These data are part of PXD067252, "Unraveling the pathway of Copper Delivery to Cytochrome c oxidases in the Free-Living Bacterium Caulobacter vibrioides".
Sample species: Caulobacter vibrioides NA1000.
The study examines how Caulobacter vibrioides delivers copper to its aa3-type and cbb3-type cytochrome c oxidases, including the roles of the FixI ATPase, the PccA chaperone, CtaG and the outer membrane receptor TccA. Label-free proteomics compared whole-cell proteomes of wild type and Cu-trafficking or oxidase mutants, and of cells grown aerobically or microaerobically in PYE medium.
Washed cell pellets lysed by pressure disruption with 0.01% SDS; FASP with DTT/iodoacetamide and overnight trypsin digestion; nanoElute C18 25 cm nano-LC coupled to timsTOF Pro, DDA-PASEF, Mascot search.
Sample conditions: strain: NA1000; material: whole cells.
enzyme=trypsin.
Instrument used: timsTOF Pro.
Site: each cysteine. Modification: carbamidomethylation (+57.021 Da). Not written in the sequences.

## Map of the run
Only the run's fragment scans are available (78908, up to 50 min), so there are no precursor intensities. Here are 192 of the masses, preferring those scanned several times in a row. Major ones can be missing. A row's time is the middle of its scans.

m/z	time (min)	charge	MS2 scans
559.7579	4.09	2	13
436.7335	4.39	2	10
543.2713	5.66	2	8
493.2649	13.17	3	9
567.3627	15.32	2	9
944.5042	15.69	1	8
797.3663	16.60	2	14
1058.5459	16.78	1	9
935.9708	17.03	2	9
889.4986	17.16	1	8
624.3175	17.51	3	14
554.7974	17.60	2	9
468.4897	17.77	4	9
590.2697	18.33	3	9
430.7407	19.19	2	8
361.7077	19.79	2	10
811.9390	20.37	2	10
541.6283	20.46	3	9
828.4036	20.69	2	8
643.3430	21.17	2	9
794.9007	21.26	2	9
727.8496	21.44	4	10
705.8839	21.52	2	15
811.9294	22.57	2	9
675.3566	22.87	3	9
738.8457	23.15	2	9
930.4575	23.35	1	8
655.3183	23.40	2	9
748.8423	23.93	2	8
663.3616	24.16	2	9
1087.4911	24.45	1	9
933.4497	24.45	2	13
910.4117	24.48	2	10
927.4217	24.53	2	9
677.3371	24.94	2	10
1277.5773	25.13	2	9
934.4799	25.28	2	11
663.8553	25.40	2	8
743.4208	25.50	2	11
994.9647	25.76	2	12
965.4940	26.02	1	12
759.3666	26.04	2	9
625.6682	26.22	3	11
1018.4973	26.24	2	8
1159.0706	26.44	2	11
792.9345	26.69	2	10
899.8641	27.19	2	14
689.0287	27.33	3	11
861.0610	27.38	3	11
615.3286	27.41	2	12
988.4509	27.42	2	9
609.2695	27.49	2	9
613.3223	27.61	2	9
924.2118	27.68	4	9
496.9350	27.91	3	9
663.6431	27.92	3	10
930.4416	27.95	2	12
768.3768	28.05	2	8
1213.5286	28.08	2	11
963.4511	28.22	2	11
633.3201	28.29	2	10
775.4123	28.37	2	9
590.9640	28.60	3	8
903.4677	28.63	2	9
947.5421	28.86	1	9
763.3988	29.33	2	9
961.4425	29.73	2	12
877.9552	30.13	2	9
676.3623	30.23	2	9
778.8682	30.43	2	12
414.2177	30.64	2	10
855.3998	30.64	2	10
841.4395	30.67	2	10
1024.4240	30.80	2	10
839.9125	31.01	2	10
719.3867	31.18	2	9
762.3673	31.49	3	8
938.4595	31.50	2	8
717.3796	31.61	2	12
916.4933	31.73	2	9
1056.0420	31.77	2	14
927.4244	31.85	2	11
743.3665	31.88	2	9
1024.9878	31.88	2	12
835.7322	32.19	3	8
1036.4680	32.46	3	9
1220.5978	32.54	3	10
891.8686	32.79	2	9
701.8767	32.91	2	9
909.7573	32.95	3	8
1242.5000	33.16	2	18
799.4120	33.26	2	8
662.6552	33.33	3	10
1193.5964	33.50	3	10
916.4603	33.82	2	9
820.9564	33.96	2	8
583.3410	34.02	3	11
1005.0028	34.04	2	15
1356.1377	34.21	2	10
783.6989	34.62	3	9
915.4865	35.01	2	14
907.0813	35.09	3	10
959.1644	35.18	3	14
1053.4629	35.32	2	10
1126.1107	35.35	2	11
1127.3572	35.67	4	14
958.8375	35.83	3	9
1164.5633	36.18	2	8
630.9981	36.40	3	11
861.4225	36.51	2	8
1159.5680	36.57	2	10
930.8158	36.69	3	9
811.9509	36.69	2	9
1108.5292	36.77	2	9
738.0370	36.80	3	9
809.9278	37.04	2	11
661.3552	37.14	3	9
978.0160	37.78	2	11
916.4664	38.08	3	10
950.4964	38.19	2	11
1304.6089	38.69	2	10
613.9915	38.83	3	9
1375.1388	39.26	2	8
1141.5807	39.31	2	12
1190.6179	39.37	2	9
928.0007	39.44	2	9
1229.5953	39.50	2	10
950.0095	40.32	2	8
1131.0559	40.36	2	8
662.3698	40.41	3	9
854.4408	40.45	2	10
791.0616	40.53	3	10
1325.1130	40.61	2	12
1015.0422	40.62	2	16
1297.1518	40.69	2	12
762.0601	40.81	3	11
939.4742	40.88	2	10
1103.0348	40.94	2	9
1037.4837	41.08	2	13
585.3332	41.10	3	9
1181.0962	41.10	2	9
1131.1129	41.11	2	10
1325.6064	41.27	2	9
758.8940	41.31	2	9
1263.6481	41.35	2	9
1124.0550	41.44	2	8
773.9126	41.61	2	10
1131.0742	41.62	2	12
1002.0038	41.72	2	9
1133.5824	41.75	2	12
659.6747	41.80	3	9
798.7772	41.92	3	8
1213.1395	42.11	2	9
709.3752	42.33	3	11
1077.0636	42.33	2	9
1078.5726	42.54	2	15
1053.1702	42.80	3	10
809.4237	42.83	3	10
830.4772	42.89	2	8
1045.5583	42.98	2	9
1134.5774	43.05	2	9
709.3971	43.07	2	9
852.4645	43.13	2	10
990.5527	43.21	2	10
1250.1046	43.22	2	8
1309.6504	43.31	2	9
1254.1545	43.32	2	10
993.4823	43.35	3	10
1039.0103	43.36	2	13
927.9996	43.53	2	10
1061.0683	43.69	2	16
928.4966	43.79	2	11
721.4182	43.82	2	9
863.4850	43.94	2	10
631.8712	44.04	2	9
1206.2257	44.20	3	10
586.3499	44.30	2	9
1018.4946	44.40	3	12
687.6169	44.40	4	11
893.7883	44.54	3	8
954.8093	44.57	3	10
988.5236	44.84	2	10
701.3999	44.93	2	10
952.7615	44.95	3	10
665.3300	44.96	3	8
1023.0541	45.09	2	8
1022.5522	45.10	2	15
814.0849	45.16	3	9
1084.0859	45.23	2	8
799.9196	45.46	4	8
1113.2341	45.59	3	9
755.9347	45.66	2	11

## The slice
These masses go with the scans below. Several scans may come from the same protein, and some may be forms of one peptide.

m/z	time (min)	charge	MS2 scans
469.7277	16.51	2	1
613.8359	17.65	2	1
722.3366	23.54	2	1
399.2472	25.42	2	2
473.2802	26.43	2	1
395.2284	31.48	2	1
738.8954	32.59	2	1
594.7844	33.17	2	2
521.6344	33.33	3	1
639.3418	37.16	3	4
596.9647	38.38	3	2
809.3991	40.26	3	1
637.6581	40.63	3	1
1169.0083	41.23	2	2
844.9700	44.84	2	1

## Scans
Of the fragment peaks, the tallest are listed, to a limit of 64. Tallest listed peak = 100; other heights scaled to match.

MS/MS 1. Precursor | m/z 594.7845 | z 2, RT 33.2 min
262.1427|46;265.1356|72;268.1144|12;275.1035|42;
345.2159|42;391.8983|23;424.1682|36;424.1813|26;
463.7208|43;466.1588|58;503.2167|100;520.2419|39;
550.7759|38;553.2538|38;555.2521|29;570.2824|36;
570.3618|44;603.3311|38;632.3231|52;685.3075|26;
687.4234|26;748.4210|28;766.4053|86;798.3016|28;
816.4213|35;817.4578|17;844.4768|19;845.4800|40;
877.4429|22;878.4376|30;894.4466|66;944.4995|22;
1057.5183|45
Peak annotations: {"y2": 262.1427, "y5": 603.3311, "y6": 766.4053, "y7": 894.4466, "y8": 1057.5183, "y7-NH3": 877.4429, "QYDL internal": 520.2419}
Possible peptides:
- MYQYDLIDK (0.99)
From: Sulfite reductase, beta subunit (cysI, A0A0H3C5T3)

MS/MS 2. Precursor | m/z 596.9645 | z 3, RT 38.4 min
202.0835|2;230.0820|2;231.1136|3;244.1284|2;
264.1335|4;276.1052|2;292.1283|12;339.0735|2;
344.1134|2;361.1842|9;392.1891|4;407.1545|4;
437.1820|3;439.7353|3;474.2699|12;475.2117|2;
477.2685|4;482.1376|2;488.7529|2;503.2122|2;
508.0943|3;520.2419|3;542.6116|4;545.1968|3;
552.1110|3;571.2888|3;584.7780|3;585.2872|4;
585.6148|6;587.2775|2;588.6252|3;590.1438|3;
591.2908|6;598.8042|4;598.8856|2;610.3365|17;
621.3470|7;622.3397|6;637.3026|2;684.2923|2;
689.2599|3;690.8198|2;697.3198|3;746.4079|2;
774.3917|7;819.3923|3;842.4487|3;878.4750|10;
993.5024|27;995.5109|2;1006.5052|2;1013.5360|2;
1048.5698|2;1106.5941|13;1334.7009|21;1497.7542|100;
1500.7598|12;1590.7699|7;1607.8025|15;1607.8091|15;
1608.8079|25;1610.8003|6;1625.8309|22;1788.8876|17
Peak annotations: {"y3": 361.1842, "y4": 474.2699, "y5": 621.3470, "y7": 878.4750, "y7(2+)": 439.7353, "y8": 993.5024, "y9": 1106.5941, "y10(2+)": 610.3365, "y11": 1334.7009, "y12": 1497.7542, "y13": 1625.8309, "y13(3+)": 542.6116, "b2": 292.1283, "b9(2+)": 584.7780, "y13-H2O": 1607.8091, "y13-NH3": 1608.8079, "b3-H2O": 437.1820, "a2": 264.1335, "p-NH3(3+)": 591.2908, "p": 1788.8876, "DK internal": 244.1284, "QYD internal": 407.1545, "QYDL internal": 520.2419}
Possible peptides:
- YQYDLIDKEFLADR (0.99)
From: Sulfite reductase, beta subunit (cysI, A0A0H3C5T3)

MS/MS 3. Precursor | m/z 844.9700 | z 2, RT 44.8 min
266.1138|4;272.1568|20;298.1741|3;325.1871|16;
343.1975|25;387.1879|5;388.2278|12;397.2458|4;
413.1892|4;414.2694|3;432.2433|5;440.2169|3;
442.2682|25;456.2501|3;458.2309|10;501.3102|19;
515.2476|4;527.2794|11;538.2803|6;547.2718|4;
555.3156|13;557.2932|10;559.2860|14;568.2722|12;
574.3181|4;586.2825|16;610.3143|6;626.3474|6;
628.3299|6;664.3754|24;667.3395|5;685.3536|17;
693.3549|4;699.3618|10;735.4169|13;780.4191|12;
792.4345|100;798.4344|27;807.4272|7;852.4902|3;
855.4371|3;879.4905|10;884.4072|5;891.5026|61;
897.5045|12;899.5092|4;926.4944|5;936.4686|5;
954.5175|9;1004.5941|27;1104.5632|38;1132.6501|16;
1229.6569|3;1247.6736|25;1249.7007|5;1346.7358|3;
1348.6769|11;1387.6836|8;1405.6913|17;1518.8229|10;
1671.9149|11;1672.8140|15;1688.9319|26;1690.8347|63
Peak annotations: {"y3": 388.2278, "y4": 501.3102, "y5": 664.3754, "y6": 735.4169, "y7": 792.4345, "y8": 891.5026, "y9": 1004.5941, "y10": 1132.6501, "y11": 1247.6736, "y12": 1346.7358, "y14": 1518.8229, "b3": 272.1568, "b4": 343.1975, "b5": 442.2682, "b6": 557.2932, "b7": 685.3536, "b8": 798.4344, "b9": 897.5045, "b10": 954.5175, "y11-H2O": 1229.6569, "b4-H2O": 325.1871, "b7-H2O": 667.3395, "b8-H2O": 780.4191, "b9-H2O": 879.4905, "a5": 414.2694, "p": 1688.9319, "TAVD internal": 387.1879}
Possible peptides:
- VATAVDQLVGAYLNVR (0.99)
From: Sulfite reductase, beta subunit (cysI, A0A0H3C5T3)
Likely co-fragmented peptide: VGEGPFPAELFDEVGK [z=2] - y4 432.2433, b5 440.2169, y5 547.2718, y7 807.4272, y8 936.4686, y12 1348.6769, y13 1405.6913

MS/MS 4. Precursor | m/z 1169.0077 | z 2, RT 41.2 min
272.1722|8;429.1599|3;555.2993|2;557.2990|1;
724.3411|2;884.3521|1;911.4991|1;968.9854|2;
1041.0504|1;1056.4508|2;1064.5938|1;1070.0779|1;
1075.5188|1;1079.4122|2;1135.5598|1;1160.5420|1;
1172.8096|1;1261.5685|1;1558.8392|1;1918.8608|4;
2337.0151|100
Peak annotations: {"y2": 272.1722, "y5": 555.2993, "y17": 1918.8608, "p": 2337.0151}
Possible peptides:
- ATMDWFMGHYIGADADPADPR (0.60)
From: Acetyl esterase (CCNA_00810, A0A0H3C6L6), if the peptide is right

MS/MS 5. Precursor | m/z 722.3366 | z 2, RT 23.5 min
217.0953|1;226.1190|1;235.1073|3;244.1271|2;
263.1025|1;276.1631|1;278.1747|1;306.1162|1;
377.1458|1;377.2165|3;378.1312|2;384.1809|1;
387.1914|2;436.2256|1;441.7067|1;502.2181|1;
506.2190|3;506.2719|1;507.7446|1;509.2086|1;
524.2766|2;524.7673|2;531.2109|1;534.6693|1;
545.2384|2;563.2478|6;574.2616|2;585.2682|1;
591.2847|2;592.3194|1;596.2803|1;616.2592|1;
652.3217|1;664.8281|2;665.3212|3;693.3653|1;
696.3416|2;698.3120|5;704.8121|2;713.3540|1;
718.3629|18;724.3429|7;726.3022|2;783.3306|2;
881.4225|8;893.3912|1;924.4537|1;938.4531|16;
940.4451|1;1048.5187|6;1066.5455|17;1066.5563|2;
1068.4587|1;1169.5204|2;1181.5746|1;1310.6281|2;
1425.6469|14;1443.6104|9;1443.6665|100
Peak annotations: {"y2": 276.1631, "y3": 377.2165, "y4": 524.2766, "y6": 718.3629, "y7": 881.4225, "y8": 938.4531, "y9": 1066.5455, "y10": 1181.5746, "y10(2+)": 591.2847, "y11(2+)": 664.8281, "b2": 263.1025, "b3": 378.1312, "b4": 506.2190, "b5": 563.2478, "b6": 726.3022, "b7": 783.3306, "y4-H2O": 506.2719, "y9-H2O": 1048.5187, "y9-H2O(2+)": 524.7673, "y11-H2O": 1310.6281, "b5-H2O": 545.2384, "a2": 235.1073, "a6": 698.3120, "p": 1443.6665}
Possible peptides:
- DFDKGYGHFTTR (0.99)
From: Sulfite reductase, beta subunit (cysI, A0A0H3C5T3)

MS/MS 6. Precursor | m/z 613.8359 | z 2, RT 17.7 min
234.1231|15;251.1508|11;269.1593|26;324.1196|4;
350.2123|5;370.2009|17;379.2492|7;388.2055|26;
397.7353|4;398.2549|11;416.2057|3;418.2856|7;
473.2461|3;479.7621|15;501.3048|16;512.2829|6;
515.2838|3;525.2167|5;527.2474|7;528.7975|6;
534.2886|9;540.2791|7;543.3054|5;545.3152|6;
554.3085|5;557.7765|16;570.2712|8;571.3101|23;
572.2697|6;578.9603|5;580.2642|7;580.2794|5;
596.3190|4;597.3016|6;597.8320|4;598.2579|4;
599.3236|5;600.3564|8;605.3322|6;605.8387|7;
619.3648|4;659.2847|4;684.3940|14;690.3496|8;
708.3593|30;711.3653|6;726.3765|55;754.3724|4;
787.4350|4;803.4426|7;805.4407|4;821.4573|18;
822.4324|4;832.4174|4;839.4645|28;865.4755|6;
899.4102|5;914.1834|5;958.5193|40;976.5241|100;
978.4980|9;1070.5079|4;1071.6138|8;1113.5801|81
Peak annotations: none made
Possible peptides: unknown

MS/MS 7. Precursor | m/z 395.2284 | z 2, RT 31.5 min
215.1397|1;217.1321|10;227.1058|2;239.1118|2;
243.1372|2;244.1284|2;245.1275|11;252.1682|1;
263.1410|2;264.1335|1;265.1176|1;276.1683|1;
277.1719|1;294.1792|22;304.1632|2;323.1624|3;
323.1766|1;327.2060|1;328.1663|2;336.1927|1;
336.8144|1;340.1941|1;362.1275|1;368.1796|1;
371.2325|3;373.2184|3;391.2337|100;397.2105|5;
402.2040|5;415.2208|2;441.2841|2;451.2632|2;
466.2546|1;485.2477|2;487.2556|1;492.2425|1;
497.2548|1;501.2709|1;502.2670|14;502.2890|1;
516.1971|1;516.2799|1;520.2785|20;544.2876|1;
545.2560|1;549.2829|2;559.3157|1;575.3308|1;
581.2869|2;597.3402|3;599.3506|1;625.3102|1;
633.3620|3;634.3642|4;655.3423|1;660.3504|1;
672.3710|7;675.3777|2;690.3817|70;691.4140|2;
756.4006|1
Peak annotations: {"y2": 294.1792, "y3": 391.2337, "y4": 520.2785, "y5": 633.3620, "y6": 690.3817, "y2-H2O": 276.1683, "y4-H2O": 502.2670, "y6-H2O": 672.3710, "b3-H2O": 252.1682, "PF-CO internal": 217.1321, "PF internal": 245.1275, "GLEP internal": 397.2105, "LEPF internal": 487.2556}
Possible peptides:
- VGLEPFK (0.99)
From: Sulfite reductase, beta subunit (cysI, A0A0H3C5T3)

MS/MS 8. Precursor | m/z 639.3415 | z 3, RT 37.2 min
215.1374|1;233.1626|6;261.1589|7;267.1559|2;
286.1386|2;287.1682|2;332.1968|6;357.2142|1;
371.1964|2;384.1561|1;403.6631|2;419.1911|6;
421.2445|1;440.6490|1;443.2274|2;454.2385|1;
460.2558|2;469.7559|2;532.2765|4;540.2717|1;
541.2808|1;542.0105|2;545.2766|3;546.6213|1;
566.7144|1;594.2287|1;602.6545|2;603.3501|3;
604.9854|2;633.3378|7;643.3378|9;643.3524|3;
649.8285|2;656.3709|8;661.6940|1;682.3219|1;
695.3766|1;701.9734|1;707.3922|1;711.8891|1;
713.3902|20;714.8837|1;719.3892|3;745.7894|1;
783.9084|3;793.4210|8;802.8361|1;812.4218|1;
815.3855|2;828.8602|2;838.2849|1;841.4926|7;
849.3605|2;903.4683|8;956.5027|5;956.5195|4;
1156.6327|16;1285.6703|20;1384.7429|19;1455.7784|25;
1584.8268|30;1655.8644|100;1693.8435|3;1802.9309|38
Peak annotations: {"y4": 460.2558, "y6": 656.3709, "y7": 713.3902, "y8": 841.4926, "y8(2+)": 421.2445, "y9": 956.5195, "y11": 1156.6327, "y12": 1285.6703, "y12(2+)": 643.3378, "y13": 1384.7429, "y14": 1455.7784, "y15": 1584.8268, "y16": 1655.8644, "y17": 1802.9309, "b2": 261.1589, "b3": 332.1968, "b5": 532.2765, "b15(2+)": 793.4210, "y7-H2O": 695.3766, "y9-H2O(2+)": 469.7559, "y14-H2O(2+)": 719.3892, "y15-H2O(2+)": 783.9084, "b4-H2O": 443.2274, "a2": 233.1626, "p-H2O(3+)": 633.3378, "VEG internal": 286.1386, "IDK internal": 357.2142, "FAEA internal": 419.1911}
Possible peptides:
- LFAEAVESIDKGPVEGVR (0.99)
From: Phosphonates transport system permease protein phnE (CCNA_00368, A0A0H3C553)

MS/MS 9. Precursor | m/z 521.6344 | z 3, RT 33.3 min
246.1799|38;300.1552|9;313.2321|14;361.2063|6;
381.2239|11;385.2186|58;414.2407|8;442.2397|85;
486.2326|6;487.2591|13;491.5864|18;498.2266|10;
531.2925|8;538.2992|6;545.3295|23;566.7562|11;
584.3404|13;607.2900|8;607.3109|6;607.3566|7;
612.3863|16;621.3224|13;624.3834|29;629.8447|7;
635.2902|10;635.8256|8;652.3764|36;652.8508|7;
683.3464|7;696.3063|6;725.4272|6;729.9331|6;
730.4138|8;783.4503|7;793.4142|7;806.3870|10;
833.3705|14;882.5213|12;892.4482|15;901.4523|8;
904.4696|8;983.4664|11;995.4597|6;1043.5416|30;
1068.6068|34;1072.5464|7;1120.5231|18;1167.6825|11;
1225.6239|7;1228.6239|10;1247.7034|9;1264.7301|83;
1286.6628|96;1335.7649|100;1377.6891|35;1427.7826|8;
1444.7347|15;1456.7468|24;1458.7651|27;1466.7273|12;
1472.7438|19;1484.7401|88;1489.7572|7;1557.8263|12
Peak annotations: {"y6": 783.4503, "y7": 882.5213, "y8": 1068.6068, "y9": 1167.6825, "y9(2+)": 584.3404, "y10": 1264.7301, "y11": 1335.7649, "y10-NH3": 1247.7034}
Possible peptides:
- NIAPVWVQQPVRR (0.99)
From: Phosphonates transport system permease protein phnE (CCNA_00368, A0A0H3C553)

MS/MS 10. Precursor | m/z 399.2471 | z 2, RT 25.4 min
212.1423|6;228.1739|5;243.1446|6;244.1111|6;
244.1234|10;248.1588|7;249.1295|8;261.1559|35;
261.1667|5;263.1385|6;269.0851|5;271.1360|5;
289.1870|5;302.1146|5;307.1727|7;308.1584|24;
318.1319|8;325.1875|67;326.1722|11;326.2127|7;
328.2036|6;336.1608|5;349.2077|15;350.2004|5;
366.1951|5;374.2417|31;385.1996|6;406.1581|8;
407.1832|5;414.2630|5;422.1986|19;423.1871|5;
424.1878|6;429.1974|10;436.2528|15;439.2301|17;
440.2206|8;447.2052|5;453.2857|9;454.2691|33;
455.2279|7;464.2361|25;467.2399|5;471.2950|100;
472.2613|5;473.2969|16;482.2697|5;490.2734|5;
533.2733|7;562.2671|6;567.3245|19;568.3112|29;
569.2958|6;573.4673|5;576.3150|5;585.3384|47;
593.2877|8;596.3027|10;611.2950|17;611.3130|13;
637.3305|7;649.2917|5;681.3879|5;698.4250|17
Peak annotations: {"y2": 261.1559, "y3": 374.2417, "y4": 471.2950, "y5": 585.3384, "y6": 698.4250, "y2-H2O": 243.1446, "y4-H2O": 453.2857, "y4-NH3": 454.2691, "y5-NH3": 568.3112, "LNP internal": 325.1875, "NPLN internal": 439.2301}
Possible peptides:
- VLNPLNK (0.99)
From: Glutathione S-transferase (CCNA_00146, A0A0H3C3W1)

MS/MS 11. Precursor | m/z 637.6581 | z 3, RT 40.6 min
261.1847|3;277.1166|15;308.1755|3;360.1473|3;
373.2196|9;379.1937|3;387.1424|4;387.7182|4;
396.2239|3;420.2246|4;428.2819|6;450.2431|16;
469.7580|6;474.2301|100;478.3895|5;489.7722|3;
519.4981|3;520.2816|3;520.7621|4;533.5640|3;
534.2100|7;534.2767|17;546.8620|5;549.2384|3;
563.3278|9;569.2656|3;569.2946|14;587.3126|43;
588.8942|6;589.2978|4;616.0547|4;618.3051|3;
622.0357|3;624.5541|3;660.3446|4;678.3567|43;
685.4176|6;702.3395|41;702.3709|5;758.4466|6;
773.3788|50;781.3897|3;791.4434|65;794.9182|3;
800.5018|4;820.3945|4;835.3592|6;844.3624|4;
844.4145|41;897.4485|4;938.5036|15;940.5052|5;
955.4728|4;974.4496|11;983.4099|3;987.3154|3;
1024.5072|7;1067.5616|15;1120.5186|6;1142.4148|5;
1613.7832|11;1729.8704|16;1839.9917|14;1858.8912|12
Peak annotations: {"y4": 474.2301, "y5": 587.3126, "y6": 702.3395, "y7": 773.3788, "y8": 844.4145, "y10": 1120.5186, "b3": 308.1755, "b5": 450.2431, "b6": 563.3278, "b7": 678.3567, "b8": 791.4434, "b8(2+)": 396.2239, "b9": 938.5036, "b9(2+)": 469.7580, "b10": 1067.5616, "b10(2+)": 534.2767, "y3-NH3": 360.1473, "y5-H2O": 569.2946, "b7-H2O": 660.3446, "FE internal": 277.1166}
Possible peptides:
- AVHAALDLFEAADLPSDR (0.99)
From: Glutathione S-transferase (CCNA_00146, A0A0H3C3W1)

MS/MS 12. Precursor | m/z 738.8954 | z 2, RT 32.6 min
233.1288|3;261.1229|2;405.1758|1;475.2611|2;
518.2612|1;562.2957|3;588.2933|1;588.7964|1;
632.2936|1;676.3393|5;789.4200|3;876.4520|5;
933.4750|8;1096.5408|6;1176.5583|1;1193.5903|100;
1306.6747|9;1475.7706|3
Peak annotations: {"y4": 475.2611, "y5": 562.2957, "y6": 676.3393, "y7": 789.4200, "y8": 876.4520, "y9": 933.4750, "y10": 1096.5408, "y11": 1193.5903, "y12": 1306.6747, "y11-NH3": 1176.5583, "y11-H2O(2+)": 588.2933, "PY-CO internal": 233.1288, "PY internal": 261.1229, "PYGS internal": 405.1758, "PYGSL internal": 518.2612, "y11-H2O(2+) iso1": 588.7964}
Possible peptides:
- VAIPYGSLNSTQAR (0.99)
From: Sulfite reductase, beta subunit (cysI, A0A0H3C5T3)

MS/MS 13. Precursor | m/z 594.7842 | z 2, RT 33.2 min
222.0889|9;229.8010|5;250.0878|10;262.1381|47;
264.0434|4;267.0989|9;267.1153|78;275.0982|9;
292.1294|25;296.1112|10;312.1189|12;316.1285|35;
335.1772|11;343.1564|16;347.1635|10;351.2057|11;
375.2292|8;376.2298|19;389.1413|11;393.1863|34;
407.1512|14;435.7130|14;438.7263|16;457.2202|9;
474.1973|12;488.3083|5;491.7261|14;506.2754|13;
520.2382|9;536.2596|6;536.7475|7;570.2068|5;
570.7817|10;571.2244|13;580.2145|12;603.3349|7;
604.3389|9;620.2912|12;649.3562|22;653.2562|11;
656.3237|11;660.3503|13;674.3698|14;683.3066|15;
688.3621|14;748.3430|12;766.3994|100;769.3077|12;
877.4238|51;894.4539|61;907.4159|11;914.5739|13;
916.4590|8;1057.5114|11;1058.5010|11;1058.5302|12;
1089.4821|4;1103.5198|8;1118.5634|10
Same precursor as scan 1 and at about the same time. Recurring here: scan 1's y2, y5, y6, y7 and y8.
Peak annotations: {"y2": 262.1381, "y3": 375.2292, "y4": 488.3083, "y5": 603.3349, "y6": 766.3994, "y7": 894.4539, "y8": 1057.5114, "y7-NH3": 877.4238, "y7-H2O(2+)": 438.7263, "a2": 267.1153, "QYDL internal": 520.2382}
Possible peptides:
- MYQYDLIDK (0.99)
From: Sulfite reductase, beta subunit (cysI, A0A0H3C5T3)

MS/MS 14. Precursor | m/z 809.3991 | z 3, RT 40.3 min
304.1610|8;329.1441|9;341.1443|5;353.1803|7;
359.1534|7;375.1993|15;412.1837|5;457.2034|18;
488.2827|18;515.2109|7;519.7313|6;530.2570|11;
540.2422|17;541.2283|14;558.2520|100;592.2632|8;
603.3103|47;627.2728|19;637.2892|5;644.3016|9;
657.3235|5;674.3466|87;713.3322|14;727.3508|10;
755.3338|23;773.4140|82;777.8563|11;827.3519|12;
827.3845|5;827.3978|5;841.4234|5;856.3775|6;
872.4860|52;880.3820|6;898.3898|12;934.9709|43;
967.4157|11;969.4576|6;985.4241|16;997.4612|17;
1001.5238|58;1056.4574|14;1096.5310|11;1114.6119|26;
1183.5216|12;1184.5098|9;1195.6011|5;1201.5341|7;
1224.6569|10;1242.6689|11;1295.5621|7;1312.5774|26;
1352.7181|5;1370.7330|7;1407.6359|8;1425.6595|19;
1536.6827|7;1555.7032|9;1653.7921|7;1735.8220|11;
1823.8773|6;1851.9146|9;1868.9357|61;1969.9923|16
Peak annotations: {"y2": 304.1610, "y3": 375.1993, "y4": 488.2827, "y5": 603.3103, "y6": 674.3466, "y7": 773.4140, "y8": 872.4860, "y9": 1001.5238, "y10": 1114.6119, "y11": 1242.6689, "y12": 1370.7330, "y18": 1868.9357, "y18(2+)": 934.9709, "y19": 1969.9923, "b3": 329.1441, "b4": 457.2034, "b5": 558.2520, "b8": 827.3519, "b9": 898.3898, "b10": 985.4241, "b11": 1056.4574, "b12": 1184.5098, "b13": 1312.5774, "b14": 1425.6595, "b18": 1823.8773, "y6-NH3": 657.3235, "y11-H2O": 1224.6569, "y12-H2O": 1352.7181, "y18-NH3": 1851.9146, "b5-H2O": 540.2422, "b5-NH3": 541.2283, "b6-H2O": 637.2892, "b9-H2O": 880.3820, "b10-H2O": 967.4157, "b13-NH3": 1295.5621, "b14-H2O": 1407.6359, "b15-H2O": 1536.6827, "b17-NH3": 1735.8220, "a5": 530.2570, "PGDA internal": 341.1443, "EQT internal": 359.1534}
Possible peptides:
- AQEQTPGDASAQQLEVVADLAER (0.99)
From: Sulfite reductase, beta subunit (cysI, A0A0H3C5T3)

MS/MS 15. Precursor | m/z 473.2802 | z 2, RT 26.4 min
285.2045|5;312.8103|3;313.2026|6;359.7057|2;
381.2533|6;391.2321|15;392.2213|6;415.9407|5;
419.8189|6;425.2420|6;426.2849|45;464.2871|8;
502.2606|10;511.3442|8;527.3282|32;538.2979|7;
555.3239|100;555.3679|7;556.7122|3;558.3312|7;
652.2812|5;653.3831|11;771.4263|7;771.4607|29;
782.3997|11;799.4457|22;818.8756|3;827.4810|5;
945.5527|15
Peak annotations: {"y3": 391.2321, "b3": 313.2026, "b4": 426.2849, "b5": 555.3239, "b7": 799.4457, "y4-H2O": 502.2606, "y7-H2O": 771.4263, "b5-NH3": 538.2979, "a3": 285.2045, "a5": 527.3282, "p": 945.5527}
Possible peptides:
- RVGLEPFK (0.95)
From: Sulfite reductase, beta subunit (cysI, A0A0H3C5T3)

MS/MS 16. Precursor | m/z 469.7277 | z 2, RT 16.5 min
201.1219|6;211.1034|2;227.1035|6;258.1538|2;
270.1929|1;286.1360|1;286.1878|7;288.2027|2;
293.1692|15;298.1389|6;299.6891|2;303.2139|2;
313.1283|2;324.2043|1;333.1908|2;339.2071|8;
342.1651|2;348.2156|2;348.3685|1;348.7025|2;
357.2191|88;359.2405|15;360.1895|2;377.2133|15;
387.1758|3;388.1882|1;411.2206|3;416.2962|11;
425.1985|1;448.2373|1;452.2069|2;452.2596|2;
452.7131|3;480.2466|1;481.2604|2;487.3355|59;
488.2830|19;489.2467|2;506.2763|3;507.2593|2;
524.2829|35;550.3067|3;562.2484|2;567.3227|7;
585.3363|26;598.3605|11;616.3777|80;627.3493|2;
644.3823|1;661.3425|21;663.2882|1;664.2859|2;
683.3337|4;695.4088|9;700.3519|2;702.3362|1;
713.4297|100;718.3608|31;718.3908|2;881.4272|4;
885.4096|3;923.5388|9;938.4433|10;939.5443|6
Compared with scan 5, the neutral mass is about 505.22 Da lighter. Recurring here: that scan's y3, y4, y6 and y7.
Peak annotations: {"y3": 377.2133, "y4": 524.2829, "y5": 661.3425, "y6": 718.3608, "y7": 881.4272, "b6": 663.2882, "y2-H2O": 258.1538, "y3-NH3": 360.1895, "y4-H2O": 506.2763, "y4-NH3": 507.2593, "y6-H2O": 700.3519, "p": 938.4433}
Possible peptides:
- GYGHFTTR (0.99)
From: Sulfite reductase, beta subunit (cysI, A0A0H3C5T3)

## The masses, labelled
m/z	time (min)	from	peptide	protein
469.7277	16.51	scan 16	GYGHFTTR	cysI
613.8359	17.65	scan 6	not assigned	-
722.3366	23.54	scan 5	DFDKGYGHFTTR	cysI
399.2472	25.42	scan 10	VLNPLNK	Glutathione S-transferase (A0A0H3C3W1)
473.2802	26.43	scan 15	RVGLEPFK	cysI
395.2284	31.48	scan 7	VGLEPFK	cysI
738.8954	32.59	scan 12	VAIPYGSLNSTQAR	cysI
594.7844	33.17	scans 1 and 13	MYQYDLIDK	cysI
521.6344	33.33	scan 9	NIAPVWVQQPVRR	Phosphonates transport system permease protein phnE (A0A0H3C553)
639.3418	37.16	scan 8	LFAEAVESIDKGPVEGVR	Phosphonates transport system permease protein phnE (A0A0H3C553)
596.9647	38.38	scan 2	YQYDLIDKEFLADR	cysI
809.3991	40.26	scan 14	AQEQTPGDASAQQLEVVADLAER	cysI
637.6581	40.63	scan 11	AVHAALDLFEAADLPSDR	Glutathione S-transferase (A0A0H3C3W1)
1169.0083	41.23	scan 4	ATMDWFMGHYIGADADPADPR (uncertain)	Acetyl esterase (A0A0H3C6L6), if the peptide is right
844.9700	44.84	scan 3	VATAVDQLVGAYLNVR	cysI

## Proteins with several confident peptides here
- Scans 1, 2, 3, 5, 7, 12, 13, 14, 15 and 16: 9 peptides of Sulfite reductase, beta subunit (cysI, A0A0H3C5T3). These scans cover residues 1-15, 56-69, 77-88, 343-365, 510-525 and 537-544 of its 552 residues.
- Scans 8 and 9: 2 peptides of Phosphonates transport system permease protein phnE (CCNA_00368, A0A0H3C553). These scans cover residues 116-128 and 171-188 of its 278 residues.
- Scans 10 and 11: 2 peptides of Glutathione S-transferase (CCNA_00146, A0A0H3C3W1). These scans cover residues 43-49 and 129-146 of its 197 residues.